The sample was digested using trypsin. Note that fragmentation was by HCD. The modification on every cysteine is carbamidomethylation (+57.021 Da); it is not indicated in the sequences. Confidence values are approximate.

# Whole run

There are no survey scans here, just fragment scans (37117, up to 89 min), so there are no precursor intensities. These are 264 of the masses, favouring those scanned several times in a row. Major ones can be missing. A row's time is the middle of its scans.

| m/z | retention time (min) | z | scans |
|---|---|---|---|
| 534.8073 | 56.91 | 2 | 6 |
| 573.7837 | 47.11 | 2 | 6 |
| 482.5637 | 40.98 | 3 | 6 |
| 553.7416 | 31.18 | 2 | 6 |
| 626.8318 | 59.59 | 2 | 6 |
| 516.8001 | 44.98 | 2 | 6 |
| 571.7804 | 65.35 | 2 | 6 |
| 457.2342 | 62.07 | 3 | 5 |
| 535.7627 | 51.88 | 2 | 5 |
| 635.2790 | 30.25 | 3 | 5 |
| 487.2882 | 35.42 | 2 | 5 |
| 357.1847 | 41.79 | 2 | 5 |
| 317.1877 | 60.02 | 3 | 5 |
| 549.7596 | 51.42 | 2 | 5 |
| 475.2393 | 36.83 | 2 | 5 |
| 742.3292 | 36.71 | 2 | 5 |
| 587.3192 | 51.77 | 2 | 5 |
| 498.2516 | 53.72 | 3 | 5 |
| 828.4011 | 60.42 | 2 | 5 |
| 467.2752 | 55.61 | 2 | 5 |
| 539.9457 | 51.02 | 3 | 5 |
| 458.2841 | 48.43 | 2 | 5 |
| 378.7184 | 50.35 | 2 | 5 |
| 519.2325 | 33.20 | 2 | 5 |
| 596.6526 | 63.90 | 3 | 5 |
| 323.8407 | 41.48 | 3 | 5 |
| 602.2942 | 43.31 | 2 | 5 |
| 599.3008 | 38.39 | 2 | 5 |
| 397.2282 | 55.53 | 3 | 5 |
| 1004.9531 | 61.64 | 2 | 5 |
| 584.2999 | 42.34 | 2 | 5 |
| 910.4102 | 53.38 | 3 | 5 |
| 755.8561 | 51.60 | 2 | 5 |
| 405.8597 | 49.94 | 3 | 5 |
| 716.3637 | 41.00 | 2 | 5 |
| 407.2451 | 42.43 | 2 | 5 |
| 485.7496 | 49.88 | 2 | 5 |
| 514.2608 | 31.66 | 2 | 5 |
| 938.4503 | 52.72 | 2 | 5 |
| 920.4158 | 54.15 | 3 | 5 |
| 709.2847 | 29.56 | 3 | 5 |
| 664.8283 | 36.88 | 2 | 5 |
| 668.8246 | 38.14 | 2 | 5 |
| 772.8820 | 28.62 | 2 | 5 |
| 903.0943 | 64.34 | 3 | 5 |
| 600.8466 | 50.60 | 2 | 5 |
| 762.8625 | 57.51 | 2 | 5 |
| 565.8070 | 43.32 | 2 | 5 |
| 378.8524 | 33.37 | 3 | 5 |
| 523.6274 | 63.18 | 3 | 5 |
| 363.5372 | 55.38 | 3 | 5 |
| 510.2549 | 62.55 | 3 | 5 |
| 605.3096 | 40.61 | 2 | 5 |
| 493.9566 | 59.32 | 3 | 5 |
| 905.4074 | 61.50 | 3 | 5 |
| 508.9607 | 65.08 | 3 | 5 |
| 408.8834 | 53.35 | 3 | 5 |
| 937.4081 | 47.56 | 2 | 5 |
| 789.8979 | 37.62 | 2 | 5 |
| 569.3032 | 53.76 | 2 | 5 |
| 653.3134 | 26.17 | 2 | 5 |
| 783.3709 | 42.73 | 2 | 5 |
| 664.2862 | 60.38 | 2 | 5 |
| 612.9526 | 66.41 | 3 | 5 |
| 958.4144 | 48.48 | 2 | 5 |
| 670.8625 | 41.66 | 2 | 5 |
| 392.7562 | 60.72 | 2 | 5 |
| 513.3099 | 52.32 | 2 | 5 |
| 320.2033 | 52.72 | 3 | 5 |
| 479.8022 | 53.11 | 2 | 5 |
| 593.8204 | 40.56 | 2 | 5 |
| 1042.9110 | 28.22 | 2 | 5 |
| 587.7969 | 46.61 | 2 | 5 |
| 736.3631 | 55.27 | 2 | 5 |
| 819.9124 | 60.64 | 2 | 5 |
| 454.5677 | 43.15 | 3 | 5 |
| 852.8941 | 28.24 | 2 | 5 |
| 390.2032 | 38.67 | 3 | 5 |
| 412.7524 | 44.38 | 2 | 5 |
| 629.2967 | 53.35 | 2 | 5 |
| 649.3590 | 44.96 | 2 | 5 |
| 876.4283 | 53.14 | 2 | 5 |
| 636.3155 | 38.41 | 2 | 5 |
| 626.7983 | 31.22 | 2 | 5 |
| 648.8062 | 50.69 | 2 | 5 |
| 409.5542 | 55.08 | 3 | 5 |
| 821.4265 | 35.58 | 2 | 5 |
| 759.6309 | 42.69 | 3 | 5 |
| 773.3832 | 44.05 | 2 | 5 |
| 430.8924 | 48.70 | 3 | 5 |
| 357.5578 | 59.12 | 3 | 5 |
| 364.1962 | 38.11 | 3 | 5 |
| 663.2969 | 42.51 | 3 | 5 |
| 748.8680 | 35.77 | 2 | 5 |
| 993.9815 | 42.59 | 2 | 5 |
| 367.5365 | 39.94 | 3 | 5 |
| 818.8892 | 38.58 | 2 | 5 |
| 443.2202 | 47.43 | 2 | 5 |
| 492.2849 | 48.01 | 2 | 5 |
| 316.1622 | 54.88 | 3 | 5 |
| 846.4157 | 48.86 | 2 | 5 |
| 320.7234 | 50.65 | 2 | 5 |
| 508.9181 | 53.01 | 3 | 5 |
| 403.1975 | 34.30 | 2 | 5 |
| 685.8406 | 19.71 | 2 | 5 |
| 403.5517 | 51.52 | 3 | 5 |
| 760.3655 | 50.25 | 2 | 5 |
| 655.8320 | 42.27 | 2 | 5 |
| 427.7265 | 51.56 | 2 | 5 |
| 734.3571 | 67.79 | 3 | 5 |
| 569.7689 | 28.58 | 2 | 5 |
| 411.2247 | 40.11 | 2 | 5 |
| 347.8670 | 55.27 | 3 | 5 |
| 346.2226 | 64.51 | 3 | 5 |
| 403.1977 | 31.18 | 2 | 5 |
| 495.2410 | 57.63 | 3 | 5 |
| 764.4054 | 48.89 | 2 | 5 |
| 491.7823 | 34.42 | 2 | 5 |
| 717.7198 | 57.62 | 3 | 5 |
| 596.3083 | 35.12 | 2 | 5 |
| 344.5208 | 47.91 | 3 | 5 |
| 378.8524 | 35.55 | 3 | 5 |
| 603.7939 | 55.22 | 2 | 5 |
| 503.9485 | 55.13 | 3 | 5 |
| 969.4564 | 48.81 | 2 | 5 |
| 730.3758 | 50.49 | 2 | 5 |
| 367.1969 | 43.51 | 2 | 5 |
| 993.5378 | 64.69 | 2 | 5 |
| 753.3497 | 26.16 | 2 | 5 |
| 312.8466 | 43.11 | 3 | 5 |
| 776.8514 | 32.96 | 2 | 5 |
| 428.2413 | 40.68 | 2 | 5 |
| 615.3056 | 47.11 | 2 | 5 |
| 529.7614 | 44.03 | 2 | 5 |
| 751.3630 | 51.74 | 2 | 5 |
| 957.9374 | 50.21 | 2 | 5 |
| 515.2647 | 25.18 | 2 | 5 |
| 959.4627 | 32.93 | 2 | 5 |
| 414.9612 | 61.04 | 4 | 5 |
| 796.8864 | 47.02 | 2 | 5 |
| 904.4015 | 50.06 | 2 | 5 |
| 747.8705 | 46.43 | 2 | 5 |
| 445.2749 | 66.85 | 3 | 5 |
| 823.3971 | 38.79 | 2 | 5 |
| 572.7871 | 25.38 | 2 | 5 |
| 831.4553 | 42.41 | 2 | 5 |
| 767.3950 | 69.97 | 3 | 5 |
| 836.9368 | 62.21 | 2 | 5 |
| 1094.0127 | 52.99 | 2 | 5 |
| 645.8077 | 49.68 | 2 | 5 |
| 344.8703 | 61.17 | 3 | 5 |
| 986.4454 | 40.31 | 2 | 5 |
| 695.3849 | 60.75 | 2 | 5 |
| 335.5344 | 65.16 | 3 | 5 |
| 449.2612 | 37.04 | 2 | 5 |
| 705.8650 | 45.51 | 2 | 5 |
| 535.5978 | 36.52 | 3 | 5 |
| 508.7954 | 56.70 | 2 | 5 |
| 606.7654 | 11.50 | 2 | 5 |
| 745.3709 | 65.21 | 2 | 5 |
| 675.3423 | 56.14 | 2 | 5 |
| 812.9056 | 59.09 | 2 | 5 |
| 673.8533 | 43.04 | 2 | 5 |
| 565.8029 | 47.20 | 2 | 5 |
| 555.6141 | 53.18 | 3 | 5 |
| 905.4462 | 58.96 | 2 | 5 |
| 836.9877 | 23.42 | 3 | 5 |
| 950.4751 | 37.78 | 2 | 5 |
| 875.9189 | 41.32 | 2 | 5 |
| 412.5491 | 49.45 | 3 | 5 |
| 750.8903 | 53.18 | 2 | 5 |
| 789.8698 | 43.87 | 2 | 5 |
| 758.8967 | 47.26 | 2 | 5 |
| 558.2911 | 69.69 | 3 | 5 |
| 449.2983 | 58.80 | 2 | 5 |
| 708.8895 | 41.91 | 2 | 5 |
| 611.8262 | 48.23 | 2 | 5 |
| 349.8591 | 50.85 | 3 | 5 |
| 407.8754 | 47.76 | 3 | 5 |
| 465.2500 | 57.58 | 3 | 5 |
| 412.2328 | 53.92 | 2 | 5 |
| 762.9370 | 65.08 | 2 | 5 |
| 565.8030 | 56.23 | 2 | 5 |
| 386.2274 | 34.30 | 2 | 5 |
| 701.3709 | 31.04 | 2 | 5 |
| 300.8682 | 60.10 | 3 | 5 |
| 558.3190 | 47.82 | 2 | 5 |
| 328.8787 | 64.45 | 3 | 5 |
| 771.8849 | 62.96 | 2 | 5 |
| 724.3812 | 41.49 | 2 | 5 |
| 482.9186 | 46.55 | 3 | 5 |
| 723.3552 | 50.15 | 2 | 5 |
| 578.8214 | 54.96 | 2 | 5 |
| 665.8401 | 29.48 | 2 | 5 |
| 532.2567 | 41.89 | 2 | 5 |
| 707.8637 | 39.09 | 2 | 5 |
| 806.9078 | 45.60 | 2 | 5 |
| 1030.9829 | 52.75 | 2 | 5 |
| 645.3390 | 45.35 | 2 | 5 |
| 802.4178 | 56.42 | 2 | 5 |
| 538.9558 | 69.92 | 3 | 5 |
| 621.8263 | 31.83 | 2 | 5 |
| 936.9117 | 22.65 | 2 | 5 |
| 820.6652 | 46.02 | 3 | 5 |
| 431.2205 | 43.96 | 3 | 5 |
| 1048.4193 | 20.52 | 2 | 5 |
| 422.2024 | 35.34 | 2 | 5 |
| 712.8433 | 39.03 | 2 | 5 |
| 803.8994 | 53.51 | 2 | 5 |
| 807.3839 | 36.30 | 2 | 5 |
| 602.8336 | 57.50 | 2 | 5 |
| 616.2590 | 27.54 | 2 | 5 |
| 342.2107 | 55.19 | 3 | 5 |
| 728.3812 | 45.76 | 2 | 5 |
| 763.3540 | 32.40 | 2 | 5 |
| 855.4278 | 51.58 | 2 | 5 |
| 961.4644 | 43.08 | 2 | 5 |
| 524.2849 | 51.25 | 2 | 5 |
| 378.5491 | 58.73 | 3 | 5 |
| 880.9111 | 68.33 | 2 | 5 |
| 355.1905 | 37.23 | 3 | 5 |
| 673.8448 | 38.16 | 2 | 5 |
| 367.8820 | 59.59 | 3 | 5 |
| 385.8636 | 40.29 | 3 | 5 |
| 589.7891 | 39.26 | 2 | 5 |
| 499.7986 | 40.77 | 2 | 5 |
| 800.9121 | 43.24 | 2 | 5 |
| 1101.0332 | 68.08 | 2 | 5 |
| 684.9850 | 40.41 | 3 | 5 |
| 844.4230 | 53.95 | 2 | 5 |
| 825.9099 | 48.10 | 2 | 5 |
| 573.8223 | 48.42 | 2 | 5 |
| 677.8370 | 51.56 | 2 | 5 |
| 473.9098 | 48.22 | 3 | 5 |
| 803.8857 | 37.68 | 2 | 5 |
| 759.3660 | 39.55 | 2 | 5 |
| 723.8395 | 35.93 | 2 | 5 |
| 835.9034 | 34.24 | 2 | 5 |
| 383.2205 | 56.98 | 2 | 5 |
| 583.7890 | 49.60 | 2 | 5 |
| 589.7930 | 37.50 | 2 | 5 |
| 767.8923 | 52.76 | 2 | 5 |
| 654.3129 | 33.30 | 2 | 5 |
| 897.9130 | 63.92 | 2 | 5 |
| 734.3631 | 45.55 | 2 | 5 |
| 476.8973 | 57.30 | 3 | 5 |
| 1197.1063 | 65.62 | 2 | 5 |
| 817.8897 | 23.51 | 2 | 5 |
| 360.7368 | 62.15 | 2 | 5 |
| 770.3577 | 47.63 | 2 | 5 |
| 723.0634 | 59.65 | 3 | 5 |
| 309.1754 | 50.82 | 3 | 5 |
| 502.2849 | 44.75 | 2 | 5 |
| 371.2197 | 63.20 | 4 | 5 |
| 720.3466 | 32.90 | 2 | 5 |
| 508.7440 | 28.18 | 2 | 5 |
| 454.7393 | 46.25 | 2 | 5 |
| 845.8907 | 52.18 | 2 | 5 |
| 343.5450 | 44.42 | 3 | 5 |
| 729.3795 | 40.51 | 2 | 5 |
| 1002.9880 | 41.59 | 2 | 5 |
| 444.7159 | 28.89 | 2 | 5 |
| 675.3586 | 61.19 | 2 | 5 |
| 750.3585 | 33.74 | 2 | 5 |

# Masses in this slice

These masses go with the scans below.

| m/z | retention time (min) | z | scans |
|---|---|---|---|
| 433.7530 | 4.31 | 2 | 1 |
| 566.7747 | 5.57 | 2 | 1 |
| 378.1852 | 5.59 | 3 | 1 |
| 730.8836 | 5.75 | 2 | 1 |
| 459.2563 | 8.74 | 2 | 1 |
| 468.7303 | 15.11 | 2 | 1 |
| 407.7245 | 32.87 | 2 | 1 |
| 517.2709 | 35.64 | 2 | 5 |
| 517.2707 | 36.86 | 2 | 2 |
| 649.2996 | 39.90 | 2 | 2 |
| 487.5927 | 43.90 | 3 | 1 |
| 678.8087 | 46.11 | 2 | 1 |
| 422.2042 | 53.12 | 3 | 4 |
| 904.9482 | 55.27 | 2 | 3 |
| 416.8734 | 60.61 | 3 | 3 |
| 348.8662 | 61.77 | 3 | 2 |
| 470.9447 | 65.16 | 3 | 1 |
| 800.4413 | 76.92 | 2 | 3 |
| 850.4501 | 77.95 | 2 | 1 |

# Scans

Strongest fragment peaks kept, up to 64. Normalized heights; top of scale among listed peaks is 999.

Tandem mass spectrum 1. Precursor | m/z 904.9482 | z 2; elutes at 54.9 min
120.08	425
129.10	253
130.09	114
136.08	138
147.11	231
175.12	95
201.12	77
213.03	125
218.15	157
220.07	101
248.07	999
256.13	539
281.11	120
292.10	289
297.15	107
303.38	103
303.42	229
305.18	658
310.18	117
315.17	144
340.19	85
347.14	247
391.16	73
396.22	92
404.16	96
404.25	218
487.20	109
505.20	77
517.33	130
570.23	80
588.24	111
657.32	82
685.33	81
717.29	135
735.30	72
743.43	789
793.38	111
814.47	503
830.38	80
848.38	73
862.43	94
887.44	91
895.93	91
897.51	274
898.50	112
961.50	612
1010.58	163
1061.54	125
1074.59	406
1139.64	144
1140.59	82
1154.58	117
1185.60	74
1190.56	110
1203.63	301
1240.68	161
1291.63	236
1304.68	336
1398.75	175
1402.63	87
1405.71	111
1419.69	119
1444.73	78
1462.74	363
Assignment: SCVGTTEIM[+15.9949]APELVSAK
Estimated confidence: probable
Alternatives: none found
Identified fragments: 147.11 is y1 +K | 218.15 is y2 +A | 305.18 is y3 +S | 404.25 is y4 +V | 517.33 is y5 +L | 743.43 is y7 +PE | 814.47 is y8 +A | 961.50 is y9 +M[+15.9949] | 1074.59 is y10 +I | 1203.63 is y11 +E | 1304.68 is y12 +T | 1405.71 is y13 +T | 1462.74 is y14 +G | 248.07 is b2 +SC | 347.14 is b3 +V | 404.16 is b4 +G | 505.20 is b5 +T | 735.30 is b7 +TE | 848.38 is b8 +I | 129.10 is y1-H2O | 130.09 is y1-NH3 | 201.12 is y2-NH3 | 897.51 is y9-CH4SO | 1139.64 is y11-CH4SO | 1240.68 is y12-CH4SO | 1398.75 is y14-CH4SO | 1444.73 is y14-H2O | 487.20 is b5-H2O | 588.24 is b6-H2O | 717.29 is b7-H2O | 830.38 is b8-H2O | 220.07 is a2 | 895.93 is precursor-H2O²⁺ | 340.19 is int PEL

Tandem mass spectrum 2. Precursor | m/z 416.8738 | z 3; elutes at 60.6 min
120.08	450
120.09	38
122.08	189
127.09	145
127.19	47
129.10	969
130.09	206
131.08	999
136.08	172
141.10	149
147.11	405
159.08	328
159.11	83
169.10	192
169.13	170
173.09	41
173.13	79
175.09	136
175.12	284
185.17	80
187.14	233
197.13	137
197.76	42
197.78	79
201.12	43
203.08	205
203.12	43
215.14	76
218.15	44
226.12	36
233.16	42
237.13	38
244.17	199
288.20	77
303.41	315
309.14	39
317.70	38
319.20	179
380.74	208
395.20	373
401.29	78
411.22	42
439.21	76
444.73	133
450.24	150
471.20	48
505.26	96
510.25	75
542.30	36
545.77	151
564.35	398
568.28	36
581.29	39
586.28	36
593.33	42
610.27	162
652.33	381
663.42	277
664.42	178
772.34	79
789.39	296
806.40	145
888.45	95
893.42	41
Assignment: SAAMVHFADTAK
Estimated confidence: confident
Alternatives: none found
Identified fragments: 147.11 is y1 +K | 218.15 is y2 +A | 319.20 is y3 +T | 505.26 is y5 +AD | 652.33 is y6 +F | 789.39 is y7 +H | 395.20 is y7²⁺ | 888.45 is y8 +V | 444.73 is y8²⁺ | 510.25 is y9²⁺ +M | 545.77 is y10²⁺ +A | 581.29 is y11²⁺ +A | 159.08 is b2 +SA | 129.10 is y1-H2O | 130.09 is y1-NH3 | 201.12 is y2-NH3 | 131.08 is a2 | 173.09 is int TA | 175.09 is int AM-CO | 203.08 is int AM | 237.13 is int VH | 439.21 is int AMVH | 471.20 is int HFAD | 120.08 is F immonium

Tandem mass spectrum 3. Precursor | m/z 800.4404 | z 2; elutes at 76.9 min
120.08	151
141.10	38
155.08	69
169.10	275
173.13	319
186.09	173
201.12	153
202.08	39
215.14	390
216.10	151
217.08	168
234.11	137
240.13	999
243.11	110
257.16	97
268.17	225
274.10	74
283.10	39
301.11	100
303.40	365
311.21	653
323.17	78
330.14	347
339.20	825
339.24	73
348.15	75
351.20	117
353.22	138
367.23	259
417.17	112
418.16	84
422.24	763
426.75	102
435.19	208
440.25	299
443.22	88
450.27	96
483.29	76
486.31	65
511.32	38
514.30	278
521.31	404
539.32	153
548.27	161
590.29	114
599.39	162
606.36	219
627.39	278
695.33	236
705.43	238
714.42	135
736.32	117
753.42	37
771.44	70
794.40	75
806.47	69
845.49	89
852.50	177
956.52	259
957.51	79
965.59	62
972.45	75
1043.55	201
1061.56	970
Assignment: TVPAAVPGIVFLSGGQS
Estimated confidence: confident
Alternatives: none found
Identified fragments: 234.11 is y2 +QS | 348.15 is y4 +GG | 435.19 is y5 +S | 548.27 is y6 +L | 695.33 is y7 +F | 794.40 is y8 +V | 1061.56 is y11 +PGI | 201.12 is b2 +TV | 440.25 is b5 +PAA | 539.32 is b6 +V | 806.47 is b9 +PGI | 216.10 is y2-H2O | 217.08 is y2-NH3 | 274.10 is y3-NH3 | 330.14 is y4-H2O | 417.17 is y5-H2O | 418.16 is y5-NH3 | 1043.55 is y11-H2O | 351.20 is b4-H2O | 422.24 is b5-H2O | 521.31 is b6-H2O | 173.13 is a2 | 511.32 is a6 | 141.10 is int PA-CO | 155.08 is int PG | 169.10 is int PA | 186.09 is int GQ | 202.08 is int SGG | 240.13 is int PAA | 243.11 is int GGQ | 268.17 is int VPA | 339.20 is int VPAA | 367.23 is int VPGI | 514.30 is int PGIVF | 627.39 is int PGIVFL | 120.08 is F immonium

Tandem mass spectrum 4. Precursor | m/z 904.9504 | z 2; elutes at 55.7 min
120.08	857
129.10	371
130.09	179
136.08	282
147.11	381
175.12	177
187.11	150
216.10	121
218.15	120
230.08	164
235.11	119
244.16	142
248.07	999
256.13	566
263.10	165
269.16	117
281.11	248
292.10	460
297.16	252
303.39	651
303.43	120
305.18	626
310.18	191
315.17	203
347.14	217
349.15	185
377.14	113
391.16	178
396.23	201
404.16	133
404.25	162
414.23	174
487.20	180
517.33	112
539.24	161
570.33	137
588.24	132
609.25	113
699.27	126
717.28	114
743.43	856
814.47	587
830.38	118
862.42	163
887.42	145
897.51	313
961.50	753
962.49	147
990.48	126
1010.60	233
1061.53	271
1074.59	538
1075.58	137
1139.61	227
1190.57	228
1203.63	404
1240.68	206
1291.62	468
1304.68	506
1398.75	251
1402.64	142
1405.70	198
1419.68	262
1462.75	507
The same precursor as scan 1. The peaks in common include that scan's y5, y7, y8, y9, y10, y11, y12 and y14.
Assignment: SCVGTTEIM[+15.9949]APELVSAK
Estimated confidence: probable
Alternatives: none found
Identified fragments: 147.11 is y1 +K | 218.15 is y2 +A | 305.18 is y3 +S | 404.25 is y4 +V | 517.33 is y5 +L | 743.43 is y7 +PE | 814.47 is y8 +A | 961.50 is y9 +M[+15.9949] | 1074.59 is y10 +I | 1203.63 is y11 +E | 1304.68 is y12 +T | 1462.75 is y14 +GT | 248.07 is b2 +SC | 347.14 is b3 +V | 404.16 is b4 +G | 129.10 is y1-H2O | 130.09 is y1-NH3 | 1240.68 is y12-CH4SO | 1398.75 is y14-CH4SO | 487.20 is b5-H2O | 588.24 is b6-H2O | 717.28 is b7-H2O | 830.38 is b8-H2O | 187.11 is int VS
Likely interfering peptide: SGM[+15.9949]VQTEAQYEFIYK (2+, m/z 905.42): 292.10 is b3 | 310.18 is y2 | 391.16 is b4 | 570.33 is y4 | 1061.53 is y8 | 1190.57 is y9 | 1291.62 is y10 | 1419.68 is y11

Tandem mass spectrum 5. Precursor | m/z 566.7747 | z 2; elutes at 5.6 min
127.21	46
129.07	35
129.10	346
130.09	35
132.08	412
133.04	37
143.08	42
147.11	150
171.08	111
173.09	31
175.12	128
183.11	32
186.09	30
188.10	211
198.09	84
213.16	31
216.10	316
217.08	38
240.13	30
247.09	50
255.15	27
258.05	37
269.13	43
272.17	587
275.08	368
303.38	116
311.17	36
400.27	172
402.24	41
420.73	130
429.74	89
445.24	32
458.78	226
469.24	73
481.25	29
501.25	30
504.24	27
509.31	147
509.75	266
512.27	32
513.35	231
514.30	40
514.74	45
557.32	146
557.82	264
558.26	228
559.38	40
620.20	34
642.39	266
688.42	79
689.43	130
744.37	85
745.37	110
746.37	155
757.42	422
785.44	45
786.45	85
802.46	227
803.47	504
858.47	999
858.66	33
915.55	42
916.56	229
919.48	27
Assignment: NCTDELKPR
Estimated confidence: confident
Alternatives: none found
Identified fragments: 175.12 is y1 +R | 272.17 is y2 +P | 400.27 is y3 +K | 513.35 is y4 +L | 642.39 is y5 +E | 757.42 is y6 +D | 858.47 is y7 +T | 429.74 is y7²⁺ | 509.75 is y8²⁺ +C | 275.08 is b2 +NC | 620.20 is b5 +TDE | 255.15 is y2-NH3 | 420.73 is y7-H2O²⁺ | 258.05 is b2-NH3 | 247.09 is a2 | 558.26 is precursor-NH3²⁺ | 217.08 is int TD | 133.04 is C(cam) immonium

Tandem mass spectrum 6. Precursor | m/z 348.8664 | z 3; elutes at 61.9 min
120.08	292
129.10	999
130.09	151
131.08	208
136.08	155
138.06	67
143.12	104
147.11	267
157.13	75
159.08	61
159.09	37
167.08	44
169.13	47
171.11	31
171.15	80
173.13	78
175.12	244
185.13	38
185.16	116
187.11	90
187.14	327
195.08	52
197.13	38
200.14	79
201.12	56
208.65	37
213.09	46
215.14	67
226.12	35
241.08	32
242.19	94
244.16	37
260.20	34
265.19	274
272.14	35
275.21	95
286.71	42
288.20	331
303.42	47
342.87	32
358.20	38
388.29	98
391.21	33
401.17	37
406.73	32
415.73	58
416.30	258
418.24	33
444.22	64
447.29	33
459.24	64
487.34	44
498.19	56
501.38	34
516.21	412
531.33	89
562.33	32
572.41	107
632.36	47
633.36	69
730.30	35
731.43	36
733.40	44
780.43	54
Assignment: unassigned

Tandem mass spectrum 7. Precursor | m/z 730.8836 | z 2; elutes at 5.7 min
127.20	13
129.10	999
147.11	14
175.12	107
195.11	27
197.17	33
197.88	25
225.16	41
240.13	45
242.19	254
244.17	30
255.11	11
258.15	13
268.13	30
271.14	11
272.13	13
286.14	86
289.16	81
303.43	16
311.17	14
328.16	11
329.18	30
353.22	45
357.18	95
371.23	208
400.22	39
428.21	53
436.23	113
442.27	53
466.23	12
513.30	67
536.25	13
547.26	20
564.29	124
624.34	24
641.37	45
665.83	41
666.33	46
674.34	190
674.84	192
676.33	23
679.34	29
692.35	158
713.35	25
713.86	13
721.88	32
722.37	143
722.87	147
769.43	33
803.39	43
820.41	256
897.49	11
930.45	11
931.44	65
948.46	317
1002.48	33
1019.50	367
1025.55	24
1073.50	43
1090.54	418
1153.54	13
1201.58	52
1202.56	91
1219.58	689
Assignment: LKEAAQQQQFNR
Estimated confidence: confident
Alternatives: none found
Identified fragments: 175.12 is y1 +R | 289.16 is y2 +N | 436.23 is y3 +F | 564.29 is y4 +Q | 692.35 is y5 +Q | 820.41 is y6 +Q | 948.46 is y7 +Q | 1019.50 is y8 +A | 1090.54 is y9 +A | 1219.58 is y10 +E | 674.34 is y11²⁺ +K | 242.19 is b2 +LK | 371.23 is b3 +E | 442.27 is b4 +A | 513.30 is b5 +A | 641.37 is b6 +Q | 769.43 is b7 +Q | 897.49 is b8 +Q | 547.26 is y4-NH3 | 803.39 is y6-NH3 | 931.44 is y7-NH3 | 1002.48 is y8-NH3 | 1073.50 is y9-NH3 | 1202.56 is y10-NH3 | 665.83 is y11-NH3²⁺ | 225.16 is b2-NH3 | 353.22 is b3-H2O | 721.88 is precursor-H2O²⁺ | 722.37 is precursor-NH3²⁺ | 240.13 is int KE-H2O | 258.15 is int KE | 271.14 is int AAQ | 311.17 is int KEA-H2O | 329.18 is int KEA | 400.22 is int KEAA | 666.33 is y11-NH3²⁺ 13C | 674.84 is y11²⁺ 13C | 722.87 is precursor-NH3²⁺ 13C

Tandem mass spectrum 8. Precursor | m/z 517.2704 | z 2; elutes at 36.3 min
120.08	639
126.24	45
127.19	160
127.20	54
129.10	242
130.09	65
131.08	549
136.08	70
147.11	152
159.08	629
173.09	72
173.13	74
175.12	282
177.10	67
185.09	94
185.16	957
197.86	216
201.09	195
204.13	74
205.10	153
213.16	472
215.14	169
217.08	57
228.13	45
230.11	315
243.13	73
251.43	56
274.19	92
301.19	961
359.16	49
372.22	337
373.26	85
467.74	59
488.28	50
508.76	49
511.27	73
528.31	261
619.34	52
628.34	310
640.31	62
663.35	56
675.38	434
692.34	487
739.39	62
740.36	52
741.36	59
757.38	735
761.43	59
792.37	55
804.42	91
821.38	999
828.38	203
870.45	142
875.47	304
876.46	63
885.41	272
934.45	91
Assignment: SAAEFGVAPGK
Estimated confidence: confident
Alternatives: none found
Identified fragments: 147.11 is y1 +K | 204.13 is y2 +G | 301.19 is y3 +P | 372.22 is y4 +A | 528.31 is y6 +GV | 675.38 is y7 +F | 804.42 is y8 +E | 875.47 is y9 +A | 159.08 is b2 +SA | 230.11 is b3 +A | 359.16 is b4 +E | 129.10 is y1-H2O | 130.09 is y1-NH3 | 131.08 is a2 | 228.13 is int GVA | 120.08 is F immonium

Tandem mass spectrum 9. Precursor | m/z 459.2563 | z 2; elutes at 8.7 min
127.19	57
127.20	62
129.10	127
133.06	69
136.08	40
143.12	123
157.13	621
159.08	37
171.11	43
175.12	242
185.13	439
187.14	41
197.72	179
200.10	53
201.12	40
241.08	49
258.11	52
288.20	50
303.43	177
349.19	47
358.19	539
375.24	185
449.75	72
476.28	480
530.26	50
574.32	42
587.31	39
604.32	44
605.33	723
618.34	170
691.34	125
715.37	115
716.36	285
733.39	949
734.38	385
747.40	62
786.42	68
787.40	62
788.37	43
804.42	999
Assignment: IAQETSLR
Estimated confidence: confident
Alternatives: none found
Identified fragments: 175.12 is y1 +R | 288.20 is y2 +L | 375.24 is y3 +S | 476.28 is y4 +T | 605.33 is y5 +E | 733.39 is y6 +Q | 804.42 is y7 +A | 185.13 is b2 +IA | 715.37 is y6-H2O | 716.36 is y6-NH3 | 358.19 is y6-H2O²⁺ | 157.13 is a2 | 200.10 is int AQ | 201.12 is int SL | 258.11 is int QE

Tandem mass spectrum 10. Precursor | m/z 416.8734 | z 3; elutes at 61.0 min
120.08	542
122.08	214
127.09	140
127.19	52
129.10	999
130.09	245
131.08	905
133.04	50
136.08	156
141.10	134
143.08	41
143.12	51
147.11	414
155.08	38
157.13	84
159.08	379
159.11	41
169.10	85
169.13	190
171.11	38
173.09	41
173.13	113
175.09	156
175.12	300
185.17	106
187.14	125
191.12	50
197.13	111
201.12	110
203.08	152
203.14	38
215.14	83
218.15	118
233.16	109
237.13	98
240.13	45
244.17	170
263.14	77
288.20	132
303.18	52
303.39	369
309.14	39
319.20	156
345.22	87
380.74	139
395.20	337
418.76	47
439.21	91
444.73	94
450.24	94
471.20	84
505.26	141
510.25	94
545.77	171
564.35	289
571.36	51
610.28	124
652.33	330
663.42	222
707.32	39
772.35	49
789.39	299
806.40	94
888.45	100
Same precursor as scan 2 and at about the same time. The peaks in common include scan 2's y5, y6, y7, y7²⁺, y8, y8²⁺, y9²⁺ and y10²⁺.
Assignment: SAAMVHFADTAK
Estimated confidence: confident
Alternatives: none found
Identified fragments: 147.11 is y1 +K | 218.15 is y2 +A | 319.20 is y3 +T | 505.26 is y5 +AD | 652.33 is y6 +F | 789.39 is y7 +H | 395.20 is y7²⁺ | 888.45 is y8 +V | 444.73 is y8²⁺ | 510.25 is y9²⁺ +M | 545.77 is y10²⁺ +A | 159.08 is b2 +SA | 129.10 is y1-H2O | 130.09 is y1-NH3 | 201.12 is y2-NH3 | 131.08 is a2 | 143.08 is int AA | 155.08 is int TA-H2O | 173.09 is int TA | 175.09 is int AM-CO | 203.08 is int AM | 237.13 is int VH | 439.21 is int AMVH | 471.20 is int HFAD | 120.08 is F immonium

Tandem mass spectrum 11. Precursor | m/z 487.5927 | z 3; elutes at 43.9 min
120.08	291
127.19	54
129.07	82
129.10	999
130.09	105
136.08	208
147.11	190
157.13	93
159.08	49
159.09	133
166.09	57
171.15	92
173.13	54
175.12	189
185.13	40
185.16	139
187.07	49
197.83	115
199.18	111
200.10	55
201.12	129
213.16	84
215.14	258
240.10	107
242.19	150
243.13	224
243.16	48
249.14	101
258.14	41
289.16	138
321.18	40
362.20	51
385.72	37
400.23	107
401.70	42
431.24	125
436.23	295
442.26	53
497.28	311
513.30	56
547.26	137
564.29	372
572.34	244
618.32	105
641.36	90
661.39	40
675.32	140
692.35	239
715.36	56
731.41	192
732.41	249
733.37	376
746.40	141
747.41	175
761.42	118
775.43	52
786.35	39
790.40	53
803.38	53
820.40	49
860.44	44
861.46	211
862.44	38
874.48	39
The same neutral mass as scan 7, in a different charge state, but 38 min later. Shared peaks include scan 7's b5, b6, y1, y2, y3, y4, y5 and y6.
Assignment: LKEAAQQQQFNR
Estimated confidence: confident
Alternatives: none found
Identified fragments: 175.12 is y1 +R | 289.16 is y2 +N | 436.23 is y3 +F | 564.29 is y4 +Q | 692.35 is y5 +Q | 820.40 is y6 +Q | 242.19 is b2 +LK | 442.26 is b4 +EA | 513.30 is b5 +A | 641.36 is b6 +Q | 321.18 is b6²⁺ | 547.26 is y4-NH3 | 675.32 is y5-NH3 | 803.38 is y6-NH3 | 120.08 is F immonium

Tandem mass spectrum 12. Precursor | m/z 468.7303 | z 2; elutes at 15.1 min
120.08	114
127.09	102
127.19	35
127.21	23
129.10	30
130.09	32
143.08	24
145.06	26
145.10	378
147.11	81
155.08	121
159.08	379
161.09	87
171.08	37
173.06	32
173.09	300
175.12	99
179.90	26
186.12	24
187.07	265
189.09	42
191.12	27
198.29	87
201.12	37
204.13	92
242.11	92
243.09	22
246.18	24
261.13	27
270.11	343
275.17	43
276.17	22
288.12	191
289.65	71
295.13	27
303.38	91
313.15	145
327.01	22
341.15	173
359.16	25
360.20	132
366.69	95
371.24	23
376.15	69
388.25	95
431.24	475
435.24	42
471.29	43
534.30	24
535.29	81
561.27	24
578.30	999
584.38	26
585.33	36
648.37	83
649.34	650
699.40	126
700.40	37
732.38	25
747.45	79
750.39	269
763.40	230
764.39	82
Assignment: DATAFANAR
Estimated confidence: confident
Alternatives: none found
Identified fragments: 175.12 is y1 +R | 360.20 is y3 +NA | 431.24 is y4 +A | 578.30 is y5 +F | 289.65 is y5²⁺ | 649.34 is y6 +A | 750.39 is y7 +T | 187.07 is b2 +DA | 288.12 is b3 +T | 359.16 is b4 +A | 561.27 is y5-NH3 | 732.38 is y7-H2O | 366.69 is y7-H2O²⁺ | 270.11 is b3-H2O | 341.15 is b4-H2O | 159.08 is a2 | 120.08 is F immonium
Likely interfering peptide: ATDIM[+15.9949]LAGK (2+, m/z 468.25): 147.11 is y1 | 173.09 is b2 | 204.13 is y2 | 275.17 is y3 | 388.25 is y4 | 535.29 is y5 | 648.37 is y6 | 763.40 is y7

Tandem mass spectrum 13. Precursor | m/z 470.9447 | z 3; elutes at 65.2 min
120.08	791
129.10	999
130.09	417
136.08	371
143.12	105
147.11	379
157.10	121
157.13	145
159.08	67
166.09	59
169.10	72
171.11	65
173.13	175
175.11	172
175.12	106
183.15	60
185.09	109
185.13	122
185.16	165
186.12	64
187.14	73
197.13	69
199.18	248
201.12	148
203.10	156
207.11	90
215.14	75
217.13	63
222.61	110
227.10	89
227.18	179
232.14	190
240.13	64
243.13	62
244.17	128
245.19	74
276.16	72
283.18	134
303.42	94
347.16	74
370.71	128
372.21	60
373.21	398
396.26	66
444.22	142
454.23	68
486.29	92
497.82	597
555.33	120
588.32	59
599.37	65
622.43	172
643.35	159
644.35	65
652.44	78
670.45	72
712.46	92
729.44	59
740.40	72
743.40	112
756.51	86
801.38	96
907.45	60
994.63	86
Assignment: TTVDPGKLIIPEK
Estimated confidence: confident
Alternatives: none found
Identified fragments: 147.11 is y1 +K | 276.16 is y2 +E | 373.21 is y3 +P | 486.29 is y4 +I | 599.37 is y5 +I | 712.46 is y6 +L | 994.63 is y9 +PGK | 497.82 is y9²⁺ | 555.33 is y10²⁺ +D | 203.10 is b2 +TT | 129.10 is y1-H2O | 130.09 is y1-NH3 | 185.09 is b2-H2O | 175.11 is a2 | 283.18 is int PGK | 396.26 is int PGKL | 622.43 is int PGKLII

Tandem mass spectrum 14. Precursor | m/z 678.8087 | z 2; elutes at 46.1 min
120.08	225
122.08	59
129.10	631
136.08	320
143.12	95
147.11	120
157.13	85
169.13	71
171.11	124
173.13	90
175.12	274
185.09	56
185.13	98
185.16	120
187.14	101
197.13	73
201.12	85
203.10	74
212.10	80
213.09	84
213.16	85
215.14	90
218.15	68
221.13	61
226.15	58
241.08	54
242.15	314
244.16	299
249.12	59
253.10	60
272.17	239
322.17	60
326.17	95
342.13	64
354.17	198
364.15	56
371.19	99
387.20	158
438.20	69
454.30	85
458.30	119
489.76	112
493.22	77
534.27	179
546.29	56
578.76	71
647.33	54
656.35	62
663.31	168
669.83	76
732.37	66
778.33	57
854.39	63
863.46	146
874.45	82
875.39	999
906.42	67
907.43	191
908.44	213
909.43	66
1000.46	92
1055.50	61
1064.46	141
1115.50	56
Assignment: [-17.0265]-QELQPDEFPDR
Estimated confidence: confident
Alternatives: none found
Identified fragments: 175.12 is y1 +R | 387.20 is y3 +PD | 534.27 is y4 +F | 663.31 is y5 +E | 778.33 is y6 +D | 875.39 is y7 +P | 438.20 is y7²⁺ | 241.08 is b2 +[-17.0265]-QE | 354.17 is b3 +L | 493.22 is y8-H2O²⁺ | 213.09 is a2 | 326.17 is a3 | 342.13 is int PDE | 371.19 is int ELQ | 120.08 is F immonium

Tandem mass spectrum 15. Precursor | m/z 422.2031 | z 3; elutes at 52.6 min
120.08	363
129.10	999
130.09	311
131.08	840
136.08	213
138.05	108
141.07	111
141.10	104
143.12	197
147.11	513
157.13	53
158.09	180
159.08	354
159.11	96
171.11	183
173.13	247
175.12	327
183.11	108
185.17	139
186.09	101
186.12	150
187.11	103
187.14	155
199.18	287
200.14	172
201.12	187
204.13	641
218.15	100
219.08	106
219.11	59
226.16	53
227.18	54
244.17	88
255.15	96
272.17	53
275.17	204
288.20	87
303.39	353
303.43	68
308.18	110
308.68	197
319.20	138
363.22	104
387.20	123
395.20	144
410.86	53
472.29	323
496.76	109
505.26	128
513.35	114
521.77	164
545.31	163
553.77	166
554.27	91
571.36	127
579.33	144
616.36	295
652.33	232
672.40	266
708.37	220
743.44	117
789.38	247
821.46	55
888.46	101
Against scan 2, this peptide measures about 15.99 Da heavier. The peaks in common include that scan's y1, y2, y3, y5, y6, y7, y7²⁺ and y8. Moved by the same mass, divided by the ion's charge: that scan's y10²⁺ to 553.77.
Assignment: SAAM[+15.9949]VHFADTAK
Estimated confidence: confident
Alternatives: none found
Identified fragments: 147.11 is y1 +K | 218.15 is y2 +A | 319.20 is y3 +T | 505.26 is y5 +AD | 652.33 is y6 +F | 789.38 is y7 +H | 395.20 is y7²⁺ | 888.46 is y8 +V | 553.77 is y10²⁺ +AM[+15.9949] | 159.08 is b2 +SA | 129.10 is y1-H2O | 130.09 is y1-NH3 | 200.14 is y2-H2O | 201.12 is y2-NH3 | 521.77 is y10-CH4SO²⁺ | 141.07 is b2-H2O | 131.08 is a2 | 120.08 is F immonium

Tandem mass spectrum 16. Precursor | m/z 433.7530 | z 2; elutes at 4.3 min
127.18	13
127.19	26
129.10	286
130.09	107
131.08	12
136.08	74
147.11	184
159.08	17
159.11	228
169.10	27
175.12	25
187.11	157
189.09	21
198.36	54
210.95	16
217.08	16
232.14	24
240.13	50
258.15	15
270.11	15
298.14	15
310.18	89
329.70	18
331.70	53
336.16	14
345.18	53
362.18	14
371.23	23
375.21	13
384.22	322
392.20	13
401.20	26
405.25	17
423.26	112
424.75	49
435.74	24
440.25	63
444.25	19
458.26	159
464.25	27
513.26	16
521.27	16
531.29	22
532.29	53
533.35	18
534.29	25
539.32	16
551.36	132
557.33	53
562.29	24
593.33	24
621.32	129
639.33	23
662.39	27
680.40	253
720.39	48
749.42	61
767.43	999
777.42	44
Assignment: VSEKLYK
Estimated confidence: confident
Alternatives: none found
Identified fragments: 147.11 is y1 +K | 310.18 is y2 +Y | 423.26 is y3 +L | 551.36 is y4 +K | 680.40 is y5 +E | 767.43 is y6 +S | 384.22 is y6²⁺ | 187.11 is b2 +VS | 444.25 is b4 +EK | 557.33 is b5 +L | 720.39 is b6 +Y | 129.10 is y1-H2O | 130.09 is y1-NH3 | 405.25 is y3-H2O | 662.39 is y5-H2O | 331.70 is y5-H2O²⁺ | 749.42 is y6-H2O | 375.21 is y6-H2O²⁺ | 169.10 is b2-H2O | 298.14 is b3-H2O | 539.32 is b5-H2O | 159.11 is a2 | 424.75 is precursor-H2O²⁺ | 189.09 is int SE-CO | 217.08 is int SE | 240.13 is int EK-H2O | 258.15 is int EK | 345.18 is int SEK | 371.23 is int EKL | 458.26 is int SEKL | 534.29 is int EKLY | 136.08 is Y immonium

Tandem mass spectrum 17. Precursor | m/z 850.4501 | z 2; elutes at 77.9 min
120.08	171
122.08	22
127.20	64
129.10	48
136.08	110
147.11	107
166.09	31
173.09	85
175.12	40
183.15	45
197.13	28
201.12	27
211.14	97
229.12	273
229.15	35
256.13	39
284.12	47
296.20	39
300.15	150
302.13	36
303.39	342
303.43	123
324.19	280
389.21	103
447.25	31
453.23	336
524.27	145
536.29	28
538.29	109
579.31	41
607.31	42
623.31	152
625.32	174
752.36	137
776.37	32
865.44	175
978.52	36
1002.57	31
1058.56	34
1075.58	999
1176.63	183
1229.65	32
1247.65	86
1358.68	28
Assignment: [-17.0265]-QIVEATPLLESFGNAK
Estimated confidence: confident
Alternatives: none found
Identified fragments: 147.11 is y1 +K | 389.21 is y4 +GNA | 536.29 is y5 +F | 623.31 is y6 +S | 752.36 is y7 +E | 865.44 is y8 +L | 978.52 is y9 +L | 1075.58 is y10 +P | 538.29 is y10²⁺ | 1176.63 is y11 +T | 1247.65 is y12 +A | 324.19 is b3 +[-17.0265]-QIV | 453.23 is b4 +E | 524.27 is b5 +A | 625.32 is b6 +T | 129.10 is y1-H2O | 201.12 is y2-NH3 | 1058.56 is y10-NH3 | 1229.65 is y12-H2O | 1358.68 is y13-H2O | 607.31 is b6-H2O | 197.13 is a2 | 296.20 is a3 | 173.09 is int AT | 183.15 is int PL-CO | 211.14 is int PL | 229.12 is int VE | 284.12 is int EAT-H2O | 300.15 is int VEA | 302.13 is int EAT | 120.08 is F immonium

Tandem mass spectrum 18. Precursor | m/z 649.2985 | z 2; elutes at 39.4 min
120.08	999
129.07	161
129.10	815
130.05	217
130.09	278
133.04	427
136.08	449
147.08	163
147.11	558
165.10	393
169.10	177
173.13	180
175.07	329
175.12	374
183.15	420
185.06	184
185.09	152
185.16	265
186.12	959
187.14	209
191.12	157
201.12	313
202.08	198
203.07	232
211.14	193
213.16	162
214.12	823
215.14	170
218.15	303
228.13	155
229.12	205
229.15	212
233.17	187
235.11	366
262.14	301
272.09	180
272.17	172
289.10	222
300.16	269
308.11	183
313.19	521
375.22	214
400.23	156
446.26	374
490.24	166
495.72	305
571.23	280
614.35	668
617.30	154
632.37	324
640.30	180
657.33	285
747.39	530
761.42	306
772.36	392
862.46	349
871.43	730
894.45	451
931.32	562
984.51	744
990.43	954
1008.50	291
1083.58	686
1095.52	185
Assignment: DSSNFDSVALDK
Estimated confidence: confident
Alternatives: none found
Identified fragments: 147.11 is y1 +K | 262.14 is y2 +D | 375.22 is y3 +L | 446.26 is y4 +A | 632.37 is y6 +SV | 747.39 is y7 +D | 894.45 is y8 +F | 1008.50 is y9 +N | 1095.52 is y10 +S | 203.07 is b2 +DS | 129.10 is y1-H2O | 130.09 is y1-NH3 | 614.35 is y6-H2O | 185.06 is b2-H2O | 272.09 is b3-H2O | 175.07 is a2 | 300.16 is int ALD | 120.08 is F immonium

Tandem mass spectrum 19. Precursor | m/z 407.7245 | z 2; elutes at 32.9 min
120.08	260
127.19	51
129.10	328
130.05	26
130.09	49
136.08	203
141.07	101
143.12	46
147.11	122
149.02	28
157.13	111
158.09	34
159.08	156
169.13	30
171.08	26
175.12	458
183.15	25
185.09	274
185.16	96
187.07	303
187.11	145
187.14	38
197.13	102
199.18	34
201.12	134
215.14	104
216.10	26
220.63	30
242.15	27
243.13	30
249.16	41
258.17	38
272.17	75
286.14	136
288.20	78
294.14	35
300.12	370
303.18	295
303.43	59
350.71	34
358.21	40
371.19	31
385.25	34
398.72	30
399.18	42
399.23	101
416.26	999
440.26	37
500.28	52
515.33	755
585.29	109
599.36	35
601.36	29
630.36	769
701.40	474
Assignment: [+42.0106]-AADVLQR
Estimated confidence: confident
Alternatives: none found
Identified fragments: 175.12 is y1 +R | 303.18 is y2 +Q | 416.26 is y3 +L | 515.33 is y4 +V | 258.17 is y4²⁺ | 630.36 is y5 +D | 701.40 is y6 +A | 185.09 is b2 +[+42.0106]-AA | 300.12 is b3 +D | 399.18 is b4 +V | 158.09 is y1-NH3 | 399.23 is y3-NH3 | 371.19 is a4 | 398.72 is precursor-H2O²⁺ | 159.08 is int AD-CO | 187.07 is int AD | 242.15 is int LQ

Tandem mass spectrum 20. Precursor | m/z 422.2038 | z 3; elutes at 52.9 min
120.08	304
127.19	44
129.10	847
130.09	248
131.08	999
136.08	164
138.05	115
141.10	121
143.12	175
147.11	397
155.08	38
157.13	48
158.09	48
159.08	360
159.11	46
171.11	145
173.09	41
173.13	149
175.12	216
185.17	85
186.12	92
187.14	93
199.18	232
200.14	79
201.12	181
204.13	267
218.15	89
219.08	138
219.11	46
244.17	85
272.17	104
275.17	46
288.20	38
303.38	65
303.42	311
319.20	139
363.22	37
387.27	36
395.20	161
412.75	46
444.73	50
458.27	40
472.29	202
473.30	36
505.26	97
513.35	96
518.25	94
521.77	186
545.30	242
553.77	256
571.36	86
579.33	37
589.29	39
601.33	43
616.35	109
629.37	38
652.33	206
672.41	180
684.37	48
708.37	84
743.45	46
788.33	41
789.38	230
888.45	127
Same precursor as scan 15 and at about the same time. Recurring here: that scan's y2, y3, y5, y6, y7, y7²⁺, y8 and y10²⁺.
Assignment: SAAM[+15.9949]VHFADTAK
Estimated confidence: confident
Alternatives: none found
Identified fragments: 147.11 is y1 +K | 218.15 is y2 +A | 319.20 is y3 +T | 505.26 is y5 +AD | 652.33 is y6 +F | 789.38 is y7 +H | 395.20 is y7²⁺ | 888.45 is y8 +V | 444.73 is y8²⁺ | 518.25 is y9²⁺ +M[+15.9949] | 553.77 is y10²⁺ +A | 589.29 is y11²⁺ +A | 159.08 is b2 +SA | 129.10 is y1-H2O | 130.09 is y1-NH3 | 200.14 is y2-H2O | 201.12 is y2-NH3 | 521.77 is y10-CH4SO²⁺ | 131.08 is a2 | 155.08 is int TA-H2O | 173.09 is int TA | 219.08 is int AM[+15.9949] | 219.11 is int FA | 120.08 is F immonium

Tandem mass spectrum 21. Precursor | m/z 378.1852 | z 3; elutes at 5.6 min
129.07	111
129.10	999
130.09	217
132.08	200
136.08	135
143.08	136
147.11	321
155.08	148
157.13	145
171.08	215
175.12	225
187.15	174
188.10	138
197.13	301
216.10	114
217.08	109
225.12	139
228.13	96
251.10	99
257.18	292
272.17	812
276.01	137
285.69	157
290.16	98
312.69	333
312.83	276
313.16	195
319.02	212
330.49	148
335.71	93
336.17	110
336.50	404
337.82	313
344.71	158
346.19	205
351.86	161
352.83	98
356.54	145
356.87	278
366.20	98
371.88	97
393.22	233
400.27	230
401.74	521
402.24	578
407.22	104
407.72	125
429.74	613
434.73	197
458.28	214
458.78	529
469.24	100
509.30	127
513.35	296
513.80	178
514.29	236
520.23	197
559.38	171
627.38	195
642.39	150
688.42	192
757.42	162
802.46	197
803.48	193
The same neutral mass as scan 5, in a different charge state and at about the same time. Shared peaks include scan 5's y1, y2, y3, y4, y5, y6 and y7²⁺.
Assignment: NCTDELKPR
Estimated confidence: confident
Alternatives: none found
Identified fragments: 175.12 is y1 +R | 272.17 is y2 +P | 400.27 is y3 +K | 513.35 is y4 +L | 257.18 is y4²⁺ | 642.39 is y5 +E | 757.42 is y6 +D | 429.74 is y7²⁺ +T | 312.69 is y5-H2O²⁺

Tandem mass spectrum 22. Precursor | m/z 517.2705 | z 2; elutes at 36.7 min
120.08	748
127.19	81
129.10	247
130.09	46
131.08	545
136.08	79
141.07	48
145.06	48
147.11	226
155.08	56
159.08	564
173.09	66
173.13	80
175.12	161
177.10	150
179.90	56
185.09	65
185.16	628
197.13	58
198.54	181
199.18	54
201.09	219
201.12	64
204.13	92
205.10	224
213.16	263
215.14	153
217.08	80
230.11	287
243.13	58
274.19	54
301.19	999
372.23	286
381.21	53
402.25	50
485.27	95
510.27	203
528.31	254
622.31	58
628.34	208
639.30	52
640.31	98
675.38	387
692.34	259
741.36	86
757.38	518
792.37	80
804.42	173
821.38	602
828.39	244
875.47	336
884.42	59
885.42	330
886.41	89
The same precursor as scan 8 and at about the same time. Shared peaks include that scan's y1, y2, y3, y4, y6, y7, y8 and y9.
Assignment: SAAEFGVAPGK
Estimated confidence: confident
Alternatives: none found
Identified fragments: 147.11 is y1 +K | 204.13 is y2 +G | 301.19 is y3 +P | 372.23 is y4 +A | 528.31 is y6 +GV | 675.38 is y7 +F | 804.42 is y8 +E | 875.47 is y9 +A | 159.08 is b2 +SA | 230.11 is b3 +A | 129.10 is y1-H2O | 130.09 is y1-NH3 | 141.07 is b2-H2O | 131.08 is a2 | 155.08 is int PG | 173.09 is int AE-CO | 177.10 is int FG-CO | 201.09 is int AE | 205.10 is int FG | 120.08 is F immonium

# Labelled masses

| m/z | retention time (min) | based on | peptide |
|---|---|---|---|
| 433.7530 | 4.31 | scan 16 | VSEKLYK |
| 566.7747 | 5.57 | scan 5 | NCTDELKPR |
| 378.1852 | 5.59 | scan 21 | NCTDELKPR |
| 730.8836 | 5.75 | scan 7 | LKEAAQQQQFNR |
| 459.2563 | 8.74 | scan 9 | IAQETSLR |
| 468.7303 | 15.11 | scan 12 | DATAFANAR |
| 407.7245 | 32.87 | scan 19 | [+42.0106]-AADVLQR |
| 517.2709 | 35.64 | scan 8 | SAAEFGVAPGK |
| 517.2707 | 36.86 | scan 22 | SAAEFGVAPGK |
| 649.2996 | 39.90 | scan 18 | DSSNFDSVALDK |
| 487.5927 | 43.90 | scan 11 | LKEAAQQQQFNR |
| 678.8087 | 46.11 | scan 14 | [-17.0265]-QELQPDEFPDR |
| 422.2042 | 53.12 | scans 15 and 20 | SAAM[+15.9949]VHFADTAK |
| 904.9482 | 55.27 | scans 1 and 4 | SCVGTTEIM[+15.9949]APELVSAK |
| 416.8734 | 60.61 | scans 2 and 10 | SAAMVHFADTAK |
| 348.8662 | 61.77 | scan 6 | unknown |
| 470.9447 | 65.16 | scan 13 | TTVDPGKLIIPEK |
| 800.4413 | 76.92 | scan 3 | TVPAAVPGIVFLSGGQS |
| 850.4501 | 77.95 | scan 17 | [-17.0265]-QIVEATPLLESFGNAK |